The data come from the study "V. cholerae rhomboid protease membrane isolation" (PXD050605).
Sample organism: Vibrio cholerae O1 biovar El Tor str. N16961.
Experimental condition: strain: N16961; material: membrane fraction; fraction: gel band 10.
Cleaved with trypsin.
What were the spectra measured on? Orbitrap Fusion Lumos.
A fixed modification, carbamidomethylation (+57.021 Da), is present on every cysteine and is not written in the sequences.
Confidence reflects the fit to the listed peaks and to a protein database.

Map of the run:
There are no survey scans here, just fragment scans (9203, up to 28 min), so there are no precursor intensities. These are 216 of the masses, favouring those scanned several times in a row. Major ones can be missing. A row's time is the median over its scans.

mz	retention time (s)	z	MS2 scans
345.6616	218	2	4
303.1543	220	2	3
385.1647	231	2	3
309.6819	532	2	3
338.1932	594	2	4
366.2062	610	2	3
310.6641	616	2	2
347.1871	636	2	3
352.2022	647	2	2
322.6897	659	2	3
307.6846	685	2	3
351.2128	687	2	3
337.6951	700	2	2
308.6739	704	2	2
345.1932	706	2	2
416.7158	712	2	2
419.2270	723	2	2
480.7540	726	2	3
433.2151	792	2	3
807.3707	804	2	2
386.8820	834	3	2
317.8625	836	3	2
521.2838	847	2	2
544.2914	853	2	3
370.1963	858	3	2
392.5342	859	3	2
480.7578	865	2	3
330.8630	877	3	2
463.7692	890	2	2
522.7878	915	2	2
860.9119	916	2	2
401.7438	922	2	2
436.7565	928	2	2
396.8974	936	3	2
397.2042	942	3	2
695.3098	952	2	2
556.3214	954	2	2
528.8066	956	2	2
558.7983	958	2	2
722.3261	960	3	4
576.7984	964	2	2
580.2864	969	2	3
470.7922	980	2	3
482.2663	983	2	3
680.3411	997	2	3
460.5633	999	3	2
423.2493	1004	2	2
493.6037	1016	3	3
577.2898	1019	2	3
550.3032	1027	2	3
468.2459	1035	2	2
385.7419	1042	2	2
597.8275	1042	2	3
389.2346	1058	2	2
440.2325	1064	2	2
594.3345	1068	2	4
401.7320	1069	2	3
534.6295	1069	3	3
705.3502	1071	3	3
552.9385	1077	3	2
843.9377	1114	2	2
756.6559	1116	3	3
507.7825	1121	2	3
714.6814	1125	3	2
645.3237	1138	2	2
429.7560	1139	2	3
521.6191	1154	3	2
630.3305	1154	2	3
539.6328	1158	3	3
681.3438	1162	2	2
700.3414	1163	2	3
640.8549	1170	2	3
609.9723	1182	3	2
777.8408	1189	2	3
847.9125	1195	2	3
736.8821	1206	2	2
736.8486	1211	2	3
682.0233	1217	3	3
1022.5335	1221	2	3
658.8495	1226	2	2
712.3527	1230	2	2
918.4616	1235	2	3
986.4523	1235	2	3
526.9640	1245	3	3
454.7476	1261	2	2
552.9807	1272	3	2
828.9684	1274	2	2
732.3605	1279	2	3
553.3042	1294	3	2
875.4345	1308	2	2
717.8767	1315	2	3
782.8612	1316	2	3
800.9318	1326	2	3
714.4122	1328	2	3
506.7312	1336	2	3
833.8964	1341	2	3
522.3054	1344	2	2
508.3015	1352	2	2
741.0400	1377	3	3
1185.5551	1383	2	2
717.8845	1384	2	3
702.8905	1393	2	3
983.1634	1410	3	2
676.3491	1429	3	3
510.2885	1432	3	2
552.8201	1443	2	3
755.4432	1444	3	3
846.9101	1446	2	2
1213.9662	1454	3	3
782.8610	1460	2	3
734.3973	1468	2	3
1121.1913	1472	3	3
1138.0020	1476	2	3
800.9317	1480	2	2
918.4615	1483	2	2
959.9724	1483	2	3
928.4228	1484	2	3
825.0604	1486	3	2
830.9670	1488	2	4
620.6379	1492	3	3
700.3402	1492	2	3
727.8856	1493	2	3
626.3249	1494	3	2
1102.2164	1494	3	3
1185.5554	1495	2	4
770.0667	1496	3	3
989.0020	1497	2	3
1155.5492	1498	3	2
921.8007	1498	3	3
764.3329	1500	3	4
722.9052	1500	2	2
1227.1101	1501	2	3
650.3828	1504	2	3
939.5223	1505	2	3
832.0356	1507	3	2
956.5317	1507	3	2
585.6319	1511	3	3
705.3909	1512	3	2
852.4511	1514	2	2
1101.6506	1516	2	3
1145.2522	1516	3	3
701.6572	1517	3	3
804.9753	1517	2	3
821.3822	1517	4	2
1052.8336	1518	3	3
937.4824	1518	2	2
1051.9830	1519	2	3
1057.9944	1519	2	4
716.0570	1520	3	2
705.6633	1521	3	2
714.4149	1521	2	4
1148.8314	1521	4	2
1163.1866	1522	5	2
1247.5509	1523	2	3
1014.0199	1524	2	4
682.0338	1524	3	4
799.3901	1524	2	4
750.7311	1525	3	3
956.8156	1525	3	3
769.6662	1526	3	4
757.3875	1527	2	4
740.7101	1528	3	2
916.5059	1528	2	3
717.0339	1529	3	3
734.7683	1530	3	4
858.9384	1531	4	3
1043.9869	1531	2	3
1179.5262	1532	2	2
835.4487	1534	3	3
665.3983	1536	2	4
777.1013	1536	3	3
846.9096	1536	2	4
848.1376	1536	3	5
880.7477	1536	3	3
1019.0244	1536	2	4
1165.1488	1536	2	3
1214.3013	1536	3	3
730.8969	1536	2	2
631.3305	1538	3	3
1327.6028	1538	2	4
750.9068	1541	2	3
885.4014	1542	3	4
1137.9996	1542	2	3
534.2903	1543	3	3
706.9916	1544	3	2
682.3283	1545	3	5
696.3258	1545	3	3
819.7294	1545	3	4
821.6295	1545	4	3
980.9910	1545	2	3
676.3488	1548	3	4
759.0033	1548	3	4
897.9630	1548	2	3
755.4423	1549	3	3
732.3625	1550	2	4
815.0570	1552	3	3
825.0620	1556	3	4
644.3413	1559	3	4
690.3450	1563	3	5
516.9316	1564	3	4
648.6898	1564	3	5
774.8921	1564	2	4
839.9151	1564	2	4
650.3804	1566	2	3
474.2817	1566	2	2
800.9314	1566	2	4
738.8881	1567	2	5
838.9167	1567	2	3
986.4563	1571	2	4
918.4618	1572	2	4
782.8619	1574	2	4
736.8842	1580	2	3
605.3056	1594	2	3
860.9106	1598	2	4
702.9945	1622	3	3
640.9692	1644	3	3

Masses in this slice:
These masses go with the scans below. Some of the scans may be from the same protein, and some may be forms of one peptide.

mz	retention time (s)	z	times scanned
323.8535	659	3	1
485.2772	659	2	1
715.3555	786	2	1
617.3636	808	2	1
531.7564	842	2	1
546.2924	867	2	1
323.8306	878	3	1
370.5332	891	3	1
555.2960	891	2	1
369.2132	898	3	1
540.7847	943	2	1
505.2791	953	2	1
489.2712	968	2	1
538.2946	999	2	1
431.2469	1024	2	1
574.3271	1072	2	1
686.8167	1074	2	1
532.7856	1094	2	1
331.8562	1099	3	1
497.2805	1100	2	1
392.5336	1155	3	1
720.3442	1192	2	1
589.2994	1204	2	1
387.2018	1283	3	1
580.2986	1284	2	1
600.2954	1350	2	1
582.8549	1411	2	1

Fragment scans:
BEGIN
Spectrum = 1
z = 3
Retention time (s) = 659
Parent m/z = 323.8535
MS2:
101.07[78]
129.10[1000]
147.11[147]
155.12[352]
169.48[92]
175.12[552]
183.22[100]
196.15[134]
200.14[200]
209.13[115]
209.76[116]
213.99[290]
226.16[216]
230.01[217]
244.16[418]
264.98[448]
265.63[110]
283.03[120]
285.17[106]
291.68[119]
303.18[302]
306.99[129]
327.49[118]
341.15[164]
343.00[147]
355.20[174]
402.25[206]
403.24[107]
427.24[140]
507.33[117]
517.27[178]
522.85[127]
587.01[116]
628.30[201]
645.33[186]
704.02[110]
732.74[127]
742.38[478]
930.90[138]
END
Fragment assignments: 101.07 is imm(Q), 175.12 is y1+, 303.18 is y2+, 341.15 is PQD internal, 402.25 is y3+, 517.27 is y4+, 628.30 is y5-NH3+, 645.33 is y5+, 742.38 is y6+
Peptide candidates:
1) VKPQDVQR (confident)

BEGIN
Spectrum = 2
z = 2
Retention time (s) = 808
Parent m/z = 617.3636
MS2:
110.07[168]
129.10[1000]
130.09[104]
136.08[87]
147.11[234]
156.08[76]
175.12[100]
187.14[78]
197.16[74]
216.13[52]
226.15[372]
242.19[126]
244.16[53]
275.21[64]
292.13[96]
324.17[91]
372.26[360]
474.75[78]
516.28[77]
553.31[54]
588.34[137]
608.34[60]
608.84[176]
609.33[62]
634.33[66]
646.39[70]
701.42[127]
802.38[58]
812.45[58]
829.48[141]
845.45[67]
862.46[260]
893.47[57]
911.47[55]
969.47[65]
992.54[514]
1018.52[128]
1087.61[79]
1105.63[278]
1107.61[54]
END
Fragment assignments: 129.10 is y1-H2O+, 130.09 is y1-NH3+, 136.08 is imm(Y), 147.11 is y1+, 226.15 is PK internal, 242.19 is b2+, 275.21 is y2+, 292.13 is YQ internal, 372.26 is y3+, 516.28 is b4-NH3+, 553.31 is y9++, 588.34 is y5+, 646.39 is b5+, 701.42 is y6+, 812.45 is y7-NH3+, 829.48 is y7+, 845.45 is b7-NH3+, 862.46 is b7+, 992.54 is y8+, 1087.61 is b9+, 1105.63 is y9+
Peptide candidates:
1) KLYQISEPKK (confident)

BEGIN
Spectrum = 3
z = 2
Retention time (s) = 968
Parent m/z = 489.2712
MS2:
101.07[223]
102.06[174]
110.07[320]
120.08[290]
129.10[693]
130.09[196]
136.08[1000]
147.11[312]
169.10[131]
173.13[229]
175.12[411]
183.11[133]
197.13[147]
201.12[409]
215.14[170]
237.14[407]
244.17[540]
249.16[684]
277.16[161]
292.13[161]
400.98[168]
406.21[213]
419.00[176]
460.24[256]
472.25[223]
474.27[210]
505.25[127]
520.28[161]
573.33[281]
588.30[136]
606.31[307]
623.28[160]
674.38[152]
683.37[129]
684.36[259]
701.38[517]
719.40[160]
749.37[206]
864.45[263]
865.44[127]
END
Fragment assignments: 101.07 is imm(Q), 102.06 is imm(E), 129.10 is y1-H2O+, 130.09 is y1-NH3+, 136.08 is imm(Y), 147.11 is y1+, 173.13 is IS-CO internal, 183.11 is IS-H2O internal, 201.12 is IS internal, 244.17 is y2+, 249.16 is a2+, 277.16 is b2+, 292.13 is YQ internal, 460.24 is y4+, 573.33 is y5+, 588.30 is b5-NH3+, 683.37 is y6-H2O+, 684.36 is y6-NH3+, 701.38 is y6+, 864.45 is y7+
Peptide candidates:
1) LYQISEPK (confident)

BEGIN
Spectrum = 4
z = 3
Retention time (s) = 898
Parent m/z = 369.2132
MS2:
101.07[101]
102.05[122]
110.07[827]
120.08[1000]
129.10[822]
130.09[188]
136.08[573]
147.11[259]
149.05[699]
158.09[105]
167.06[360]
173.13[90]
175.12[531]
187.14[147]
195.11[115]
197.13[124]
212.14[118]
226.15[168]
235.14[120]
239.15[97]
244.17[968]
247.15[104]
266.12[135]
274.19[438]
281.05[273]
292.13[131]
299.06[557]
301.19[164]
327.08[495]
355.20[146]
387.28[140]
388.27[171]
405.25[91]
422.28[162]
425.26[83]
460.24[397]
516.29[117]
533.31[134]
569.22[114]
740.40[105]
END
Against scan 3, this peptide measures about 128.09 Da heavier. Recurring here: that scan's y1+, y2+ and y4+. Shifted by that mass: scan 3's b2+ to 405.25 (b3+ here).
Fragment assignments: 101.07 is imm(Q), 102.05 is imm(E), 129.10 is y1-H2O+, 130.09 is y1-NH3+, 136.08 is imm(Y), 147.11 is y1+, 226.15 is y2-H2O+, 244.17 is y2+, 355.20 is y3-H2O+, 405.25 is b3+, 460.24 is y4+, 516.29 is b4-NH3+, 533.31 is b4+
Peptide candidates:
1) KLYQISEPK (confident)

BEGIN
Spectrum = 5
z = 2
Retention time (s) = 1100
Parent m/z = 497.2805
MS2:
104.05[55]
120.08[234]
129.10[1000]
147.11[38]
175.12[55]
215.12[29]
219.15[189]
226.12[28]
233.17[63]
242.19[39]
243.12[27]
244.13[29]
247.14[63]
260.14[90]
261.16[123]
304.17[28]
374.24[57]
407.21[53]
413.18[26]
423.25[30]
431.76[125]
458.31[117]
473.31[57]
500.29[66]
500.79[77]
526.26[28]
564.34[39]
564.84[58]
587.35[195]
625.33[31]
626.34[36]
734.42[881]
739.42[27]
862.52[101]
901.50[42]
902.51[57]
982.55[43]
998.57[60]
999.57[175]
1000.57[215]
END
Fragment assignments: 104.05 is imm(M), 120.08 is imm(F), 175.12 is y1+, 243.12 is b2-NH3+, 260.14 is b2+, 407.21 is b3+, 423.25 is y7-NH3++, 431.76 is y7++, 458.31 is y4+, 587.35 is y5+, 734.42 is y6+, 862.52 is y7+
Peptide candidates:
1) MKFEAVLR (confident)

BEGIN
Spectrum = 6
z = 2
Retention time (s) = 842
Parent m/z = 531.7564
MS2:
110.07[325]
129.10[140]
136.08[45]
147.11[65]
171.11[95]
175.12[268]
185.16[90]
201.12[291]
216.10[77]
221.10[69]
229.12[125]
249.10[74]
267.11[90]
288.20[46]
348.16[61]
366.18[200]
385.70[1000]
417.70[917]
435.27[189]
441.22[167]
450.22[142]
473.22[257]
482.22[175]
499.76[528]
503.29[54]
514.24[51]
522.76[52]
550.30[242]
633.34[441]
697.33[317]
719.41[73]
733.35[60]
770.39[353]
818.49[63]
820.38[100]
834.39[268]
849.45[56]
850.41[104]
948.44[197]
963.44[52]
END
Fragment assignments: 110.07 is imm(H), 175.12 is y1+, 201.12 is a2+, 229.12 is b2+, 249.10 is EH-H2O internal, 267.11 is EH internal, 288.20 is y2+, 348.16 is b3-H2O+, 366.18 is b3+, 385.70 is y6-CH4SO++, 417.70 is y6++, 435.27 is y3+, 450.22 is y7-CH4SO++, 473.22 is y7-H2O++, 482.22 is y7++, 499.76 is parent-CH4SO++, 550.30 is y4+, 633.34 is y5-CH4SO+, 697.33 is y5+, 770.39 is y6-CH4SO+, 834.39 is y6+, 963.44 is y7+
Peptide candidates:
1) VEHM(+15.99)DFIR (confident)

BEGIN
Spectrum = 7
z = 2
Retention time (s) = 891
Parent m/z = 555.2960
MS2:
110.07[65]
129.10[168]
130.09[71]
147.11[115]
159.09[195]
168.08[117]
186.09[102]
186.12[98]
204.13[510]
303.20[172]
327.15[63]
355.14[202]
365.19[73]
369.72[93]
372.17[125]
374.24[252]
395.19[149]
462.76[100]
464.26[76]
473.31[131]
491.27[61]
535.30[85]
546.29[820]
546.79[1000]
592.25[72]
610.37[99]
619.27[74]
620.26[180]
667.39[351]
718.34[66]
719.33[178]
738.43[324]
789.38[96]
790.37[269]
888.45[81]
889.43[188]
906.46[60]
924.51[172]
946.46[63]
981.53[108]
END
Fragment assignments: 110.07 is imm(H), 129.10 is y1-H2O+, 130.09 is y1-NH3+, 147.11 is y1+, 159.09 is imm(W), 168.08 is b2-H2O+, 186.09 is b2+, 186.12 is y2-H2O+, 204.13 is y2+, 303.20 is y3+, 355.14 is b3-NH3+, 365.19 is AGHV internal, 369.72 is y8++, 372.17 is b3+, 374.24 is y4+, 395.19 is b8-H2O++, 462.76 is y9++, 473.31 is y5+, 491.27 is y10++, 546.29 is parent-H2O++, 546.79 is parent-NH3++, 610.37 is y6+, 619.27 is b6-H2O+, 620.26 is b6-NH3+, 667.39 is y7+, 718.34 is b7-H2O+, 719.33 is b7-NH3+, 738.43 is y8+, 789.38 is b8-H2O+, 790.37 is b8-NH3+, 888.45 is b9-H2O+, 889.43 is b9-NH3+, 906.46 is b9+, 924.51 is y9+, 946.46 is b10-NH3+, 981.53 is y10+
Peptide candidates:
1) QGWAGHVAVGK (confident)

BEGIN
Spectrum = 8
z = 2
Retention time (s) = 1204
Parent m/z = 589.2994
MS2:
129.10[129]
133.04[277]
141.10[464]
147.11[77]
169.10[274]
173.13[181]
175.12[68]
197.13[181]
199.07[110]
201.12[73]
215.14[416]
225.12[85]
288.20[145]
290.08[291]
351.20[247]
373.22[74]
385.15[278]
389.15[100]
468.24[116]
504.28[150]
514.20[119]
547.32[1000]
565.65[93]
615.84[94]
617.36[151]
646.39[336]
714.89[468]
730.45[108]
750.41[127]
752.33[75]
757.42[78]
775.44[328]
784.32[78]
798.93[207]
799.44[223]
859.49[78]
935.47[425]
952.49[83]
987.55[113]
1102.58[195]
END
Fragment assignments: 129.10 is y1-H2O+, 133.04 is imm(C(cam)), 147.11 is y1+, 197.13 is VP internal, 215.14 is a2+, 225.12 is b2-H2O+, 290.08 is CE internal, 351.20 is y3+, 385.15 is b3-H2O+, 389.15 is CEV internal, 468.24 is y8++, 514.20 is b4-H2O+, 547.32 is y5+, 646.39 is y6+, 757.42 is y7-H2O+, 775.44 is y7+, 935.47 is y8+
Peptide candidates:
1) ELCEVPVGFK (confident)
Probably mixed in: APPAPTKDQELLSEIR, charge 3, m/z 588.99; its peaks: 169.10 is b2+, 175.12 is y1+, 288.20 is y2+, 504.28 is y4+, 617.36 is y5+, 730.45 is y6+, 859.49 is y7+, 987.55 is y8+, 1102.58 is y9+

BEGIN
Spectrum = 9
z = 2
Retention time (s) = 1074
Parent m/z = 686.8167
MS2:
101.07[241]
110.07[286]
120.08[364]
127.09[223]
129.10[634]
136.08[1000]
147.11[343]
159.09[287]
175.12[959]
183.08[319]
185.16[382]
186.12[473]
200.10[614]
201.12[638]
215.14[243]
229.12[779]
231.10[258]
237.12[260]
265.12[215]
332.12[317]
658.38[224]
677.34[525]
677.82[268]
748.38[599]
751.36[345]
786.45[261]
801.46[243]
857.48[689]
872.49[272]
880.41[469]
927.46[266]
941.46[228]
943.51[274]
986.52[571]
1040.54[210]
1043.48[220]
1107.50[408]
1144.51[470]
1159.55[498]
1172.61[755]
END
Fragment assignments: 101.07 is imm(Q), 120.08 is imm(F), 129.10 is y1-H2O+, 136.08 is imm(Y), 147.11 is y1+, 201.12 is a2+, 229.12 is b2+, 677.82 is parent-H2O++, 751.36 is y6+, 880.41 is y7+, 1043.48 is y8+, 1144.51 is y9+
Peptide candidates:
1) VETYEEFEQAK (confident)

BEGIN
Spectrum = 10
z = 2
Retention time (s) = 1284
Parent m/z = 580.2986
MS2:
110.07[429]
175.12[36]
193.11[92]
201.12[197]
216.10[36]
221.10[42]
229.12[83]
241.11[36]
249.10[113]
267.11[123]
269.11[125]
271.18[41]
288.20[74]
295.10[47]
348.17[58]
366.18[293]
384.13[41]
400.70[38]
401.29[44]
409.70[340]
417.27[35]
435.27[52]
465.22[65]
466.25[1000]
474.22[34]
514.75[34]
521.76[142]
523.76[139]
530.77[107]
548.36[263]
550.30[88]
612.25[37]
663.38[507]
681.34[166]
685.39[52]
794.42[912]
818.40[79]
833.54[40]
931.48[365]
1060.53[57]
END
Relative to scan 6, this peptide measures about 97.08 Da heavier. Shared peaks include that scan's b2+ and b3+. Shifted by that mass, divided by the ion's charge: scan 6's y5+ to 794.42 (y6+ here), y6+ to 931.48 (y7+ here), y6++ to 466.25 (y7++ here), y7+ to 1060.53 (y8+ here), y7++ to 530.77 (y8++ here).
Fragment assignments: 110.07 is imm(H), 201.12 is a2+, 229.12 is b2+, 241.11 is HM-CO internal, 249.10 is EH-H2O internal, 267.11 is EH internal, 269.11 is HM internal, 271.18 is y2-NH3+, 288.20 is y2+, 348.17 is b3-H2O+, 366.18 is b3+, 384.13 is HMD internal, 401.29 is y3+, 466.25 is y7++, 514.75 is b8++, 521.76 is y8-H2O++, 530.77 is y8++, 548.36 is y4+, 612.25 is b5+, 663.38 is y5+, 794.42 is y6+, 931.48 is y7+, 1060.53 is y8+
Peptide candidates:
1) VEHMDFIRI (confident)

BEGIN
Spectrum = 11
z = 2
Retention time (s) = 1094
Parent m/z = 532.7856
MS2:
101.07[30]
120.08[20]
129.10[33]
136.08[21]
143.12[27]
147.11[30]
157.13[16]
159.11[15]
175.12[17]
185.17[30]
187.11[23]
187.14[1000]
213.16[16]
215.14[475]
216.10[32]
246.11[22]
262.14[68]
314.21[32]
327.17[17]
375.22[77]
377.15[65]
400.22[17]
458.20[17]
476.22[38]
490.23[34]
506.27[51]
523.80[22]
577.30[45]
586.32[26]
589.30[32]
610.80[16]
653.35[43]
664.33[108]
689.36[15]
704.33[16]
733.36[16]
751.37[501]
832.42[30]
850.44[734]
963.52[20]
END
Fragment assignments: 129.10 is y1-H2O+, 147.11 is y1+, 159.11 is VS-CO internal, 185.17 is LV-CO internal, 187.11 is VS internal, 187.14 is a2+, 213.16 is LV internal, 215.14 is b2+, 246.11 is SSA internal, 262.14 is y2+, 314.21 is b3+, 375.22 is y3+, 377.15 is SSAM internal, 506.27 is y4+, 577.30 is y5+, 664.33 is y6+, 733.36 is y7-H2O+, 751.37 is y7+, 832.42 is y8-H2O+, 850.44 is y8+, 963.52 is y9+
Peptide candidates:
1) TLVSSAMIDK (confident)

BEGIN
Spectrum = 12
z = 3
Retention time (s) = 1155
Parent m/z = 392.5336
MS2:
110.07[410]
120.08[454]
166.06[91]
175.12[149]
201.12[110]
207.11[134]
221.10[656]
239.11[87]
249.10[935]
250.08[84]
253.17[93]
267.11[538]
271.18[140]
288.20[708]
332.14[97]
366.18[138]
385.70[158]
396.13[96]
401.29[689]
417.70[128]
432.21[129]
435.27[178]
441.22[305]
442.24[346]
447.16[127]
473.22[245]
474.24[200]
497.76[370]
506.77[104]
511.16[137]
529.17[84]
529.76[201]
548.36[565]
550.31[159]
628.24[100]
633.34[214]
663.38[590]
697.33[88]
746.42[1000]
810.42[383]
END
Against scan 10, the neutral mass is about 16.00 Da heavier. Recurring here: that scan's b3+, y2+, y3+, y4+ and y5+. Shifted by that mass, divided by the ion's charge: scan 10's b5+ to 628.24, y6+ to 810.42, y7++ to 474.24.
Fragment assignments: 110.07 is imm(H), 120.08 is imm(F), 201.12 is a2+, 239.11 is EH-CO internal, 249.10 is EH-H2O internal, 267.11 is EH internal, 271.18 is y2-NH3+, 288.20 is y2+, 366.18 is b3+, 401.29 is y3+, 442.24 is y7-CH4SO++, 474.24 is y7++, 529.17 is EHM(+15.99)D internal, 529.76 is y8-H2O++, 548.36 is y4+, 628.24 is b5+, 663.38 is y5+, 746.42 is y6-CH4SO+, 810.42 is y6+
Peptide candidates:
1) VEHM(+15.99)DFIRI (confident)

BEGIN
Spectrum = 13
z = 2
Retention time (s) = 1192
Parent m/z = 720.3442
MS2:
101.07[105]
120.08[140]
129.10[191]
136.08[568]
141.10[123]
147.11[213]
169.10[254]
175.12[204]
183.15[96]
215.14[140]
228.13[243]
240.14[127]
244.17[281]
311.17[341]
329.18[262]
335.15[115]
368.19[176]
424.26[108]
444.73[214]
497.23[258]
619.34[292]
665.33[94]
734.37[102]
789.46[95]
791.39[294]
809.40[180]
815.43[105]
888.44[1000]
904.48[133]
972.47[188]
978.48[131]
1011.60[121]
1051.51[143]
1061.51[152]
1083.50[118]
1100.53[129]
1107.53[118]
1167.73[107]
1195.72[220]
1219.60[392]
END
Fragment assignments: 101.07 is imm(Q), 129.10 is y1-H2O+, 136.08 is imm(Y), 147.11 is y1+, 791.39 is y7-H2O+, 809.40 is y7+, 972.47 is y8+, 1083.50 is y9-NH3+, 1100.53 is y9+
Peptide candidates:
1) NPQQYYDELAAK (fairly confident)

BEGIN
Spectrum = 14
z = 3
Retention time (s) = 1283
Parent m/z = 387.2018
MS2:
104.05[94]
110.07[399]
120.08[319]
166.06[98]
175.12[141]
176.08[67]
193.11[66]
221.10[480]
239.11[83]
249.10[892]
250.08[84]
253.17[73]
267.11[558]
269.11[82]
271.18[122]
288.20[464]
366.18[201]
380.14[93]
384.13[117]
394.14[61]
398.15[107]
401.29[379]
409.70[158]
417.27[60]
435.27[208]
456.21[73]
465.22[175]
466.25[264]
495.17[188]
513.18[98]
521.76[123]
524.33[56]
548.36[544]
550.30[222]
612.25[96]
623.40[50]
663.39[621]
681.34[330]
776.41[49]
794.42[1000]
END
The same neutral mass as scan 10, at another charge and at about the same time. The peaks in common include scan 10's b3+, b5+, y2+, y3+, y4+, y5+, y6+ and y7++.
Fragment assignments: 104.05 is imm(M), 110.07 is imm(H), 120.08 is imm(F), 239.11 is EH-CO internal, 249.10 is EH-H2O internal, 267.11 is EH internal, 269.11 is HM internal, 271.18 is y2-NH3+, 288.20 is y2+, 366.18 is b3+, 380.14 is EHM-H2O internal, 384.13 is HMD internal, 394.14 is MDF internal, 398.15 is EHM internal, 401.29 is y3+, 466.25 is y7++, 513.18 is EHMD internal, 521.76 is y8-H2O++, 548.36 is y4+, 612.25 is b5+, 663.39 is y5+, 776.41 is y6-H2O+, 794.42 is y6+
Peptide candidates:
1) VEHMDFIRI (confident)

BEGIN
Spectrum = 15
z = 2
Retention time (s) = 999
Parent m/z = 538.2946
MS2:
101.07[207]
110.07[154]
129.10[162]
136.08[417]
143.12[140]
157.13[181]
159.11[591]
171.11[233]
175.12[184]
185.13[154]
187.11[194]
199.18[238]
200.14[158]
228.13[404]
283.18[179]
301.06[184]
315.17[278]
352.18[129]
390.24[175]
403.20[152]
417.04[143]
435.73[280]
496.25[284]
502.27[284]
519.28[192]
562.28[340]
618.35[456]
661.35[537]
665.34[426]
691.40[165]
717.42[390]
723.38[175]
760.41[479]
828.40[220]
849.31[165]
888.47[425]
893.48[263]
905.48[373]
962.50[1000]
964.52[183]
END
Fragment assignments: 129.10 is y1-H2O+, 143.12 is a2+, 171.11 is b2+, 200.14 is a3+, 228.13 is b3+, 390.24 is y4+, 519.28 is y5+, 618.35 is y6+, 717.42 is y7+, 905.48 is y9+, 962.50 is y10+
Peptide candidates:
1) IGGMVVEGSVK (confident)
Probably mixed in: SVQVVNLCR, charge 2, m/z 537.79; its peaks: 175.12 is y1+, 187.11 is b2+, 315.17 is b3+, 562.28 is y4+, 661.35 is y5+, 760.41 is y6+, 888.47 is y7+

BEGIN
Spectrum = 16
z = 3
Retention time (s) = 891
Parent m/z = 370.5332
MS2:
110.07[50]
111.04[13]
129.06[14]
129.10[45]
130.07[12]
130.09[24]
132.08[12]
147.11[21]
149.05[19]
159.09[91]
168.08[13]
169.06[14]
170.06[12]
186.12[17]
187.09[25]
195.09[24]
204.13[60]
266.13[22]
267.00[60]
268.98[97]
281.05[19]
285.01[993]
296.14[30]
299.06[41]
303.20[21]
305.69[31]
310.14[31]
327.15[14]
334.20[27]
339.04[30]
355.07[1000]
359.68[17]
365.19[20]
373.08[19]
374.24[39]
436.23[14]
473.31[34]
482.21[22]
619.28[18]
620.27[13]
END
Same neutral mass as scan 7, at another charge and at about the same time. Shared peaks include scan 7's y1+, y2+, y3+, y4+ and y5+.
Fragment assignments: 110.07 is imm(H), 129.10 is y1-H2O+, 130.09 is y1-NH3+, 147.11 is y1+, 159.09 is imm(W), 168.08 is b2-H2O+, 169.06 is b2-NH3+, 186.12 is y2-H2O+, 204.13 is y2+, 303.20 is y3+, 305.69 is y6++, 310.14 is b6-H2O++, 334.20 is y7++, 359.68 is b7-H2O++, 374.24 is y4+, 473.31 is y5+, 482.21 is b5-H2O+, 619.28 is b6-H2O+
Peptide candidates:
1) QGWAGHVAVGK (confident)

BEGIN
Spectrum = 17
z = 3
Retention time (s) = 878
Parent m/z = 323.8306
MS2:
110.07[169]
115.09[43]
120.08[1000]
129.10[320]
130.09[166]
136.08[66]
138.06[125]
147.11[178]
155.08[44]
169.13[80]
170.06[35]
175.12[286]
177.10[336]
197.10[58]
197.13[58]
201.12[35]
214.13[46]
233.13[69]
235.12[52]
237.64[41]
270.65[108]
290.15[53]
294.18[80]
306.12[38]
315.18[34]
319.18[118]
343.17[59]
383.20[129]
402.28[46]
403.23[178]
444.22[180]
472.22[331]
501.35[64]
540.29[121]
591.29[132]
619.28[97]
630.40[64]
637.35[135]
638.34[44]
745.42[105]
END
Fragment assignments: no assignments
Peptide candidates: unassigned

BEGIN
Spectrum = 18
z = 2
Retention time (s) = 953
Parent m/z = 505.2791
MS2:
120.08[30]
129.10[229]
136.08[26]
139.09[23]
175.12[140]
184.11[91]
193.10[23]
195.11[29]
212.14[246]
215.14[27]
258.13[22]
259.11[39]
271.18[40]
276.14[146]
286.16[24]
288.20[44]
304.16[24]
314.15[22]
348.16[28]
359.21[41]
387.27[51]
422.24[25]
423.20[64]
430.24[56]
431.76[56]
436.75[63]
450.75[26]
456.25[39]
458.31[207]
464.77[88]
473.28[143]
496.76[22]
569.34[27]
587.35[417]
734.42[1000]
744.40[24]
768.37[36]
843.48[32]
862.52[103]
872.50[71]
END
Compared with scan 5, this peptide measures about 16.00 Da heavier. Recurring here: scan 5's y1+, y4+, y5+, y6+, y7+ and y7++. Moved by the same mass: scan 5's b2+ to 276.14, b3+ to 423.20.
Fragment assignments: 120.08 is imm(F), 175.12 is y1+, 212.14 is b2-CH4SO+, 258.13 is b2-H2O+, 259.11 is b2-NH3+, 271.18 is y2-NH3+, 276.14 is b2+, 288.20 is y2+, 348.16 is FEA internal, 359.21 is b3-CH4SO+, 387.27 is y3+, 423.20 is b3+, 431.76 is y7++, 458.31 is y4+, 473.28 is parent-CH4SO++, 496.76 is parent-NH3++, 569.34 is y5-H2O+, 587.35 is y5+, 734.42 is y6+, 862.52 is y7+
Peptide candidates:
1) M(+15.99)KFEAVLR (confident)

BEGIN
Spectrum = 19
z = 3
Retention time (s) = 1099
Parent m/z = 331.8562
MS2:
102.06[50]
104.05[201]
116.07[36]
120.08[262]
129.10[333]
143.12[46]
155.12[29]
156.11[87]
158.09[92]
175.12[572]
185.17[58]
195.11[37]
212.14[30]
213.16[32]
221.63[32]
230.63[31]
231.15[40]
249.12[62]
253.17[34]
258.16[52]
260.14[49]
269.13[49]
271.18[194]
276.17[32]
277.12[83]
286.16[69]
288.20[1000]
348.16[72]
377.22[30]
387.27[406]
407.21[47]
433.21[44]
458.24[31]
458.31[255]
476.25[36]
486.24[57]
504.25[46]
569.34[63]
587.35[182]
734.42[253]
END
Same neutral mass as scan 5, at another charge and at about the same time. Shared peaks include that scan's b2+, b3+, y1+, y4+, y5+ and y6+.
Fragment assignments: 102.06 is imm(E), 104.05 is imm(M), 120.08 is imm(F), 158.09 is y1-NH3+, 175.12 is y1+, 185.17 is VL-CO internal, 213.16 is VL internal, 249.12 is FE-CO internal, 260.14 is b2+, 271.18 is y2-NH3+, 276.17 is KF internal, 277.12 is FE internal, 288.20 is y2+, 348.16 is FEA internal, 387.27 is y3+, 407.21 is b3+, 458.31 is y4+, 476.25 is KFEA internal, 569.34 is y5-H2O+, 587.35 is y5+, 734.42 is y6+
Peptide candidates:
1) MKFEAVLR (confident)

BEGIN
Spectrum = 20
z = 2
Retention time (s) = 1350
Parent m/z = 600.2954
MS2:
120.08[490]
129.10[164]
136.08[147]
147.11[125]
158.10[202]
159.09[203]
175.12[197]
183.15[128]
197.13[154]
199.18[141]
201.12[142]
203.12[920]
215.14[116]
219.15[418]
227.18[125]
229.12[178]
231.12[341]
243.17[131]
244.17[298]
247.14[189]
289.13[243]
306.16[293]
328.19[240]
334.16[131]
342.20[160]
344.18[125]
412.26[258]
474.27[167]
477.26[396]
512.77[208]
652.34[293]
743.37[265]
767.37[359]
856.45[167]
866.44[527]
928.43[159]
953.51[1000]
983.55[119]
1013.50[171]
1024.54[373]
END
Fragment assignments: 120.08 is imm(F), 136.08 is imm(Y), 159.09 is imm(W), 175.12 is y1+, 306.16 is a2+, 334.16 is b2+, 652.34 is y6+, 767.37 is y7+, 866.44 is y8+, 1013.50 is y9+
Peptide candidates:
1) WFVDGLYSGR (confident)

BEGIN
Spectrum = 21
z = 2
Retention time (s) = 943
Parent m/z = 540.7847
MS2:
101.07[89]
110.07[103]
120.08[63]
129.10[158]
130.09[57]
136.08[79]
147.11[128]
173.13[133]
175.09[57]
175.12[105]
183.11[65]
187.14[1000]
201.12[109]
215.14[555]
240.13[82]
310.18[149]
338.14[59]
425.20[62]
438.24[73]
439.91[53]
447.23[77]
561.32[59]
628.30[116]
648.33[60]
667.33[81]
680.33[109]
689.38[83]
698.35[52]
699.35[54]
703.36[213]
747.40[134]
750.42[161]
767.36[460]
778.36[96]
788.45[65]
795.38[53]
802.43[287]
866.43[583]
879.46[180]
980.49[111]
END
Against scan 11, this peptide measures about 16.00 Da heavier. Recurring here: scan 11's b2+ and y1+. Moved by the same mass: that scan's y6+ to 680.33, y7+ to 767.36, y8+ to 866.43.
Fragment assignments: 129.10 is y1-H2O+, 130.09 is y1-NH3+, 147.11 is y1+, 187.14 is a2+, 215.14 is b2+, 680.33 is y6+, 703.36 is y7-CH4SO+, 767.36 is y7+, 802.43 is y8-CH4SO+, 866.43 is y8+
Peptide candidates:
1) TLVSSAM(+15.99)IDK (fairly confident)

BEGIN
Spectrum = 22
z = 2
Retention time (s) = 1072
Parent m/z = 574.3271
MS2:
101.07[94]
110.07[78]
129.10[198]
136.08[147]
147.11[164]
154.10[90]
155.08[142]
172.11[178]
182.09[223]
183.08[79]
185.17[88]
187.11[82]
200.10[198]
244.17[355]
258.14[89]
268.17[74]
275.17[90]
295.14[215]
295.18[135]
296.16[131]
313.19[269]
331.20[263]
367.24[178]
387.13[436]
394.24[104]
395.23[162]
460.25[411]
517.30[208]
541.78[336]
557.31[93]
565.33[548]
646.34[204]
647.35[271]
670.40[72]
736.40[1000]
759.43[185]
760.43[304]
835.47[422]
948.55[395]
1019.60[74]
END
Fragment assignments: 101.07 is a1+, 129.10 is y1-H2O+, 136.08 is imm(Y), 147.11 is y1+, 172.11 is a2+, 182.09 is b2-H2O+, 183.08 is b2-NH3+, 200.10 is b2+, 258.14 is y2-NH3+, 275.17 is y2+, 295.18 is b3-H2O+, 296.16 is b3-NH3+, 313.19 is b3+, 394.24 is b4-H2O+, 395.23 is b4-NH3+, 460.25 is y4+, 557.31 is b5-H2O+, 565.33 is parent-H2O++, 736.40 is y6+, 835.47 is y7+, 948.55 is y8+, 1019.60 is y9+
Peptide candidates:
1) QALVYLGQQK (confident)

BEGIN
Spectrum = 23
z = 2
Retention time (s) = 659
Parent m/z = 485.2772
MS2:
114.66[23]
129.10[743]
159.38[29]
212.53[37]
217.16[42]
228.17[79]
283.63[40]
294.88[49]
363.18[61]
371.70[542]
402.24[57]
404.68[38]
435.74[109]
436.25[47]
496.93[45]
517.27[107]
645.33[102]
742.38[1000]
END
Same neutral mass as scan 1, in a different charge state and at about the same time. Shared peaks include that scan's y3+, y4+, y5+ and y6+.
Fragment assignments: 228.17 is b2+, 363.18 is y6-NH3++, 371.70 is y6++, 402.24 is y3+, 435.74 is y7++, 436.25 is b4-NH3+, 517.27 is y4+, 645.33 is y5+, 742.38 is y6+
Peptide candidates:
1) VKPQDVQR (confident)

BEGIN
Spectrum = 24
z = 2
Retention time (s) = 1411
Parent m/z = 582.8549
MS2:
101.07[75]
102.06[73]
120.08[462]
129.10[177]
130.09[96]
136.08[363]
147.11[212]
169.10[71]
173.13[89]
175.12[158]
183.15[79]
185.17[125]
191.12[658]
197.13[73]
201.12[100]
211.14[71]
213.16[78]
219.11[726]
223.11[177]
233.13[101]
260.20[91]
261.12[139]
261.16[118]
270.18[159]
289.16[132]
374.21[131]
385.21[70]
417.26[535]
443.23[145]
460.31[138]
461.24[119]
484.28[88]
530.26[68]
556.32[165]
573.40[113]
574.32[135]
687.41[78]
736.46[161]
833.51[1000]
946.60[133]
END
Fragment assignments: 120.08 is imm(F), 129.10 is y1-H2O+, 130.09 is y1-NH3+, 136.08 is imm(Y), 147.11 is y1+, 173.13 is IS-CO internal, 183.15 is LP-CO internal, 191.12 is a2+, 201.12 is IS internal, 211.14 is LP internal, 219.11 is b2+, 233.13 is PY-CO internal, 260.20 is y2+, 261.12 is PY internal, 261.16 is FL internal, 374.21 is LPY internal, 417.26 is y7++, 460.31 is y4+, 461.24 is PYIS internal, 573.40 is y5+, 574.32 is PYISI internal, 687.41 is PYISII internal, 736.46 is y6+, 833.51 is y7+, 946.60 is y8+
Peptide candidates:
1) AFLPYISIIK (confident)

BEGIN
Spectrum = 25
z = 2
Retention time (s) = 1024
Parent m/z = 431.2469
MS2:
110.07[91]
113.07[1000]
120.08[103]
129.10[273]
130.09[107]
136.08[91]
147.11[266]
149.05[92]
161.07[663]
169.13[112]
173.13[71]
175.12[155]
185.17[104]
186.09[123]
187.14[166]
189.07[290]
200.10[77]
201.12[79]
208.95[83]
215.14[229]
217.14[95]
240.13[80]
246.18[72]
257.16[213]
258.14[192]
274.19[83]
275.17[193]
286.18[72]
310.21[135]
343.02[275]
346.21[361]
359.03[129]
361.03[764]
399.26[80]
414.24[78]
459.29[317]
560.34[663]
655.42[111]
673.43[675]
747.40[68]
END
Fragment assignments: 129.10 is y1-H2O+, 130.09 is y1-NH3+, 147.11 is y1+, 161.07 is a2+, 187.14 is LT-CO internal, 189.07 is b2+, 200.10 is AQ internal, 215.14 is LT internal, 257.16 is y2-H2O+, 258.14 is y2-NH3+, 275.17 is y2+, 286.18 is TLA internal, 346.21 is y3+, 399.26 is LTLA internal, 459.29 is y4+, 560.34 is y5+, 655.42 is y6-H2O+, 673.43 is y6+
Peptide candidates:
1) GMLTLAQK (confident)

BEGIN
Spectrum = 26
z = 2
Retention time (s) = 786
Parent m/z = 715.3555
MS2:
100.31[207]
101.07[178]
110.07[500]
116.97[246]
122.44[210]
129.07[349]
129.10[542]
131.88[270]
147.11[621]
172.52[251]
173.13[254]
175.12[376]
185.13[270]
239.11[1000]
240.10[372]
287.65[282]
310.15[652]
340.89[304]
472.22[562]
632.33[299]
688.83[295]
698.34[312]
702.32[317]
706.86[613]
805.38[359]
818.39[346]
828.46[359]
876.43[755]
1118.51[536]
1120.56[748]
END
Fragment assignments: 101.07 is imm(Q), 110.07 is imm(H), 129.10 is y1-H2O+, 147.11 is y1+, 239.11 is b2+, 310.15 is b3+, 706.86 is parent-NH3++, 1120.56 is y9+
Peptide candidates:
1) THAPLQYSQEQK (fairly confident)

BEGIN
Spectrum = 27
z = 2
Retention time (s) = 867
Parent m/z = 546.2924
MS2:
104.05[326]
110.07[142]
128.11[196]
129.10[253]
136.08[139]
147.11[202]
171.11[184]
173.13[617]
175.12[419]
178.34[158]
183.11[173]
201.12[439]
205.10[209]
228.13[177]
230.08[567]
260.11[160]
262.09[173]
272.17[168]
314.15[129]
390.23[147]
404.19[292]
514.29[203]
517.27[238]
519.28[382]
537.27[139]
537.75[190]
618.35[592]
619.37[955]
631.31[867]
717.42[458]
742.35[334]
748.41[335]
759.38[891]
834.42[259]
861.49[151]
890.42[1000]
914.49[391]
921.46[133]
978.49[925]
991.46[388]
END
Compared with scan 15, the neutral mass is about 16.00 Da heavier. Recurring here: scan 15's b2+, b3+, y4+, y5+, y6+ and y7+. Moved by the same mass: scan 15's y9+ to 921.46, y10+ to 978.49.
Fragment assignments: 104.05 is imm(M), 129.10 is y1-H2O+, 147.11 is y1+, 171.11 is b2+, 228.13 is b3+, 262.09 is GGM(+15.99) internal, 390.23 is y4+, 514.29 is parent-CH4SO++, 519.28 is y5+, 618.35 is y6+, 717.42 is y7+, 759.38 is b8+, 914.49 is y10-CH4SO+, 921.46 is y9+, 978.49 is y10+
Peptide candidates:
1) IGGM(+15.99)VVEGSVK (confident)
Probably mixed in: VTMQNLNDR, charge 2, m/z 545.77; its peaks: 175.12 is y1+, 201.12 is b2+, 404.19 is y3+, 517.27 is y4+, 631.31 is y5+, 890.42 is y7+, 991.46 is y8+

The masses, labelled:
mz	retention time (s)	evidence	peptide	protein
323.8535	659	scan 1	VKPQDVQR	rplY
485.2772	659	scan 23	VKPQDVQR	rplY
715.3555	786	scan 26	THAPLQYSQEQK	ccmE
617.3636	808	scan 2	KLYQISEPKK	Periplasmic protein (Q9KSD6)
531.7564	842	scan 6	VEHM(+15.99)DFIR	rplY
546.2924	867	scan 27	IGGM(+15.99)VVEGSVK	ccmE
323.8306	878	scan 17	no label	-
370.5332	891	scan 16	QGWAGHVAVGK	Phosphoglucomutase (Q9KQA5)
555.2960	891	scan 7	QGWAGHVAVGK	Phosphoglucomutase (Q9KQA5)
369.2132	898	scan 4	KLYQISEPK	Periplasmic protein (Q9KSD6)
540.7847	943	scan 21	TLVSSAM(+15.99)IDK	Phosphoglucomutase (Q9KQA5)
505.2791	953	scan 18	M(+15.99)KFEAVLR	rplY
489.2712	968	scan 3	LYQISEPK	Periplasmic protein (Q9KSD6)
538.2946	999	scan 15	IGGMVVEGSVK	ccmE
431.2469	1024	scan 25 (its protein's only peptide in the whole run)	GMLTLAQK	N-acetyltransferase domain-containing protein (Q9KM15) (rests on one peptide)
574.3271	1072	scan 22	QALVYLGQQK	Histidine kinase (Q9KQZ6)
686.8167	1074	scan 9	VETYEEFEQAK	Histidine kinase (Q9KQZ6)
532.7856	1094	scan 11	TLVSSAMIDK	Phosphoglucomutase (Q9KQA5)
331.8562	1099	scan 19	MKFEAVLR	rplY
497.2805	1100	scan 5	MKFEAVLR	rplY
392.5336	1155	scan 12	VEHM(+15.99)DFIRI	rplY
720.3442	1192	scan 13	NPQQYYDELAAK	Phosphoglucomutase (Q9KQA5)
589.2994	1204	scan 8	ELCEVPVGFK	Phosphoglucomutase (Q9KQA5)
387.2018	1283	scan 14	VEHMDFIRI	rplY
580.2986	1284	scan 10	VEHMDFIRI	rplY
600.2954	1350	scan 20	WFVDGLYSGR	Phosphoglucomutase (Q9KQA5)
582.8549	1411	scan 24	AFLPYISIIK	Histidine kinase (Q9KQZ6)

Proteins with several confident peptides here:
- Scans 1, 5, 6, 10, 12, 14, 18, 19 and 23: 4 peptides of Large ribosomal subunit protein bL25 (rplY, Q9KRK0). These scans cover residues 1-8, 70-77 and 84-92 of its 92 residues.
- Scans 2, 3 and 4: 3 peptides of Periplasmic protein (VC_1322, Q9KSD6). These scans cover residues 62-71 of its 71 residues.
- Scans 7, 8, 11, 13, 16, 20 and 21: 5 peptides of Phosphoglucomutase (VC_2095, Q9KQA5). These scans cover residues 337-357, 365-384 and 428-439 of its 548 residues.
- Scans 9, 22 and 24: 3 peptides of Histidine kinase (VC_1851, Q9KQZ6). These scans cover residues 126-135, 165-175 and 255-264 of its 404 residues.
- Scans 15, 26 and 27: 2 peptides of Cytochrome c-type biogenesis protein CcmE (ccmE, Q9KQE7). These scans cover residues 60-70 and 144-155 of its 160 residues.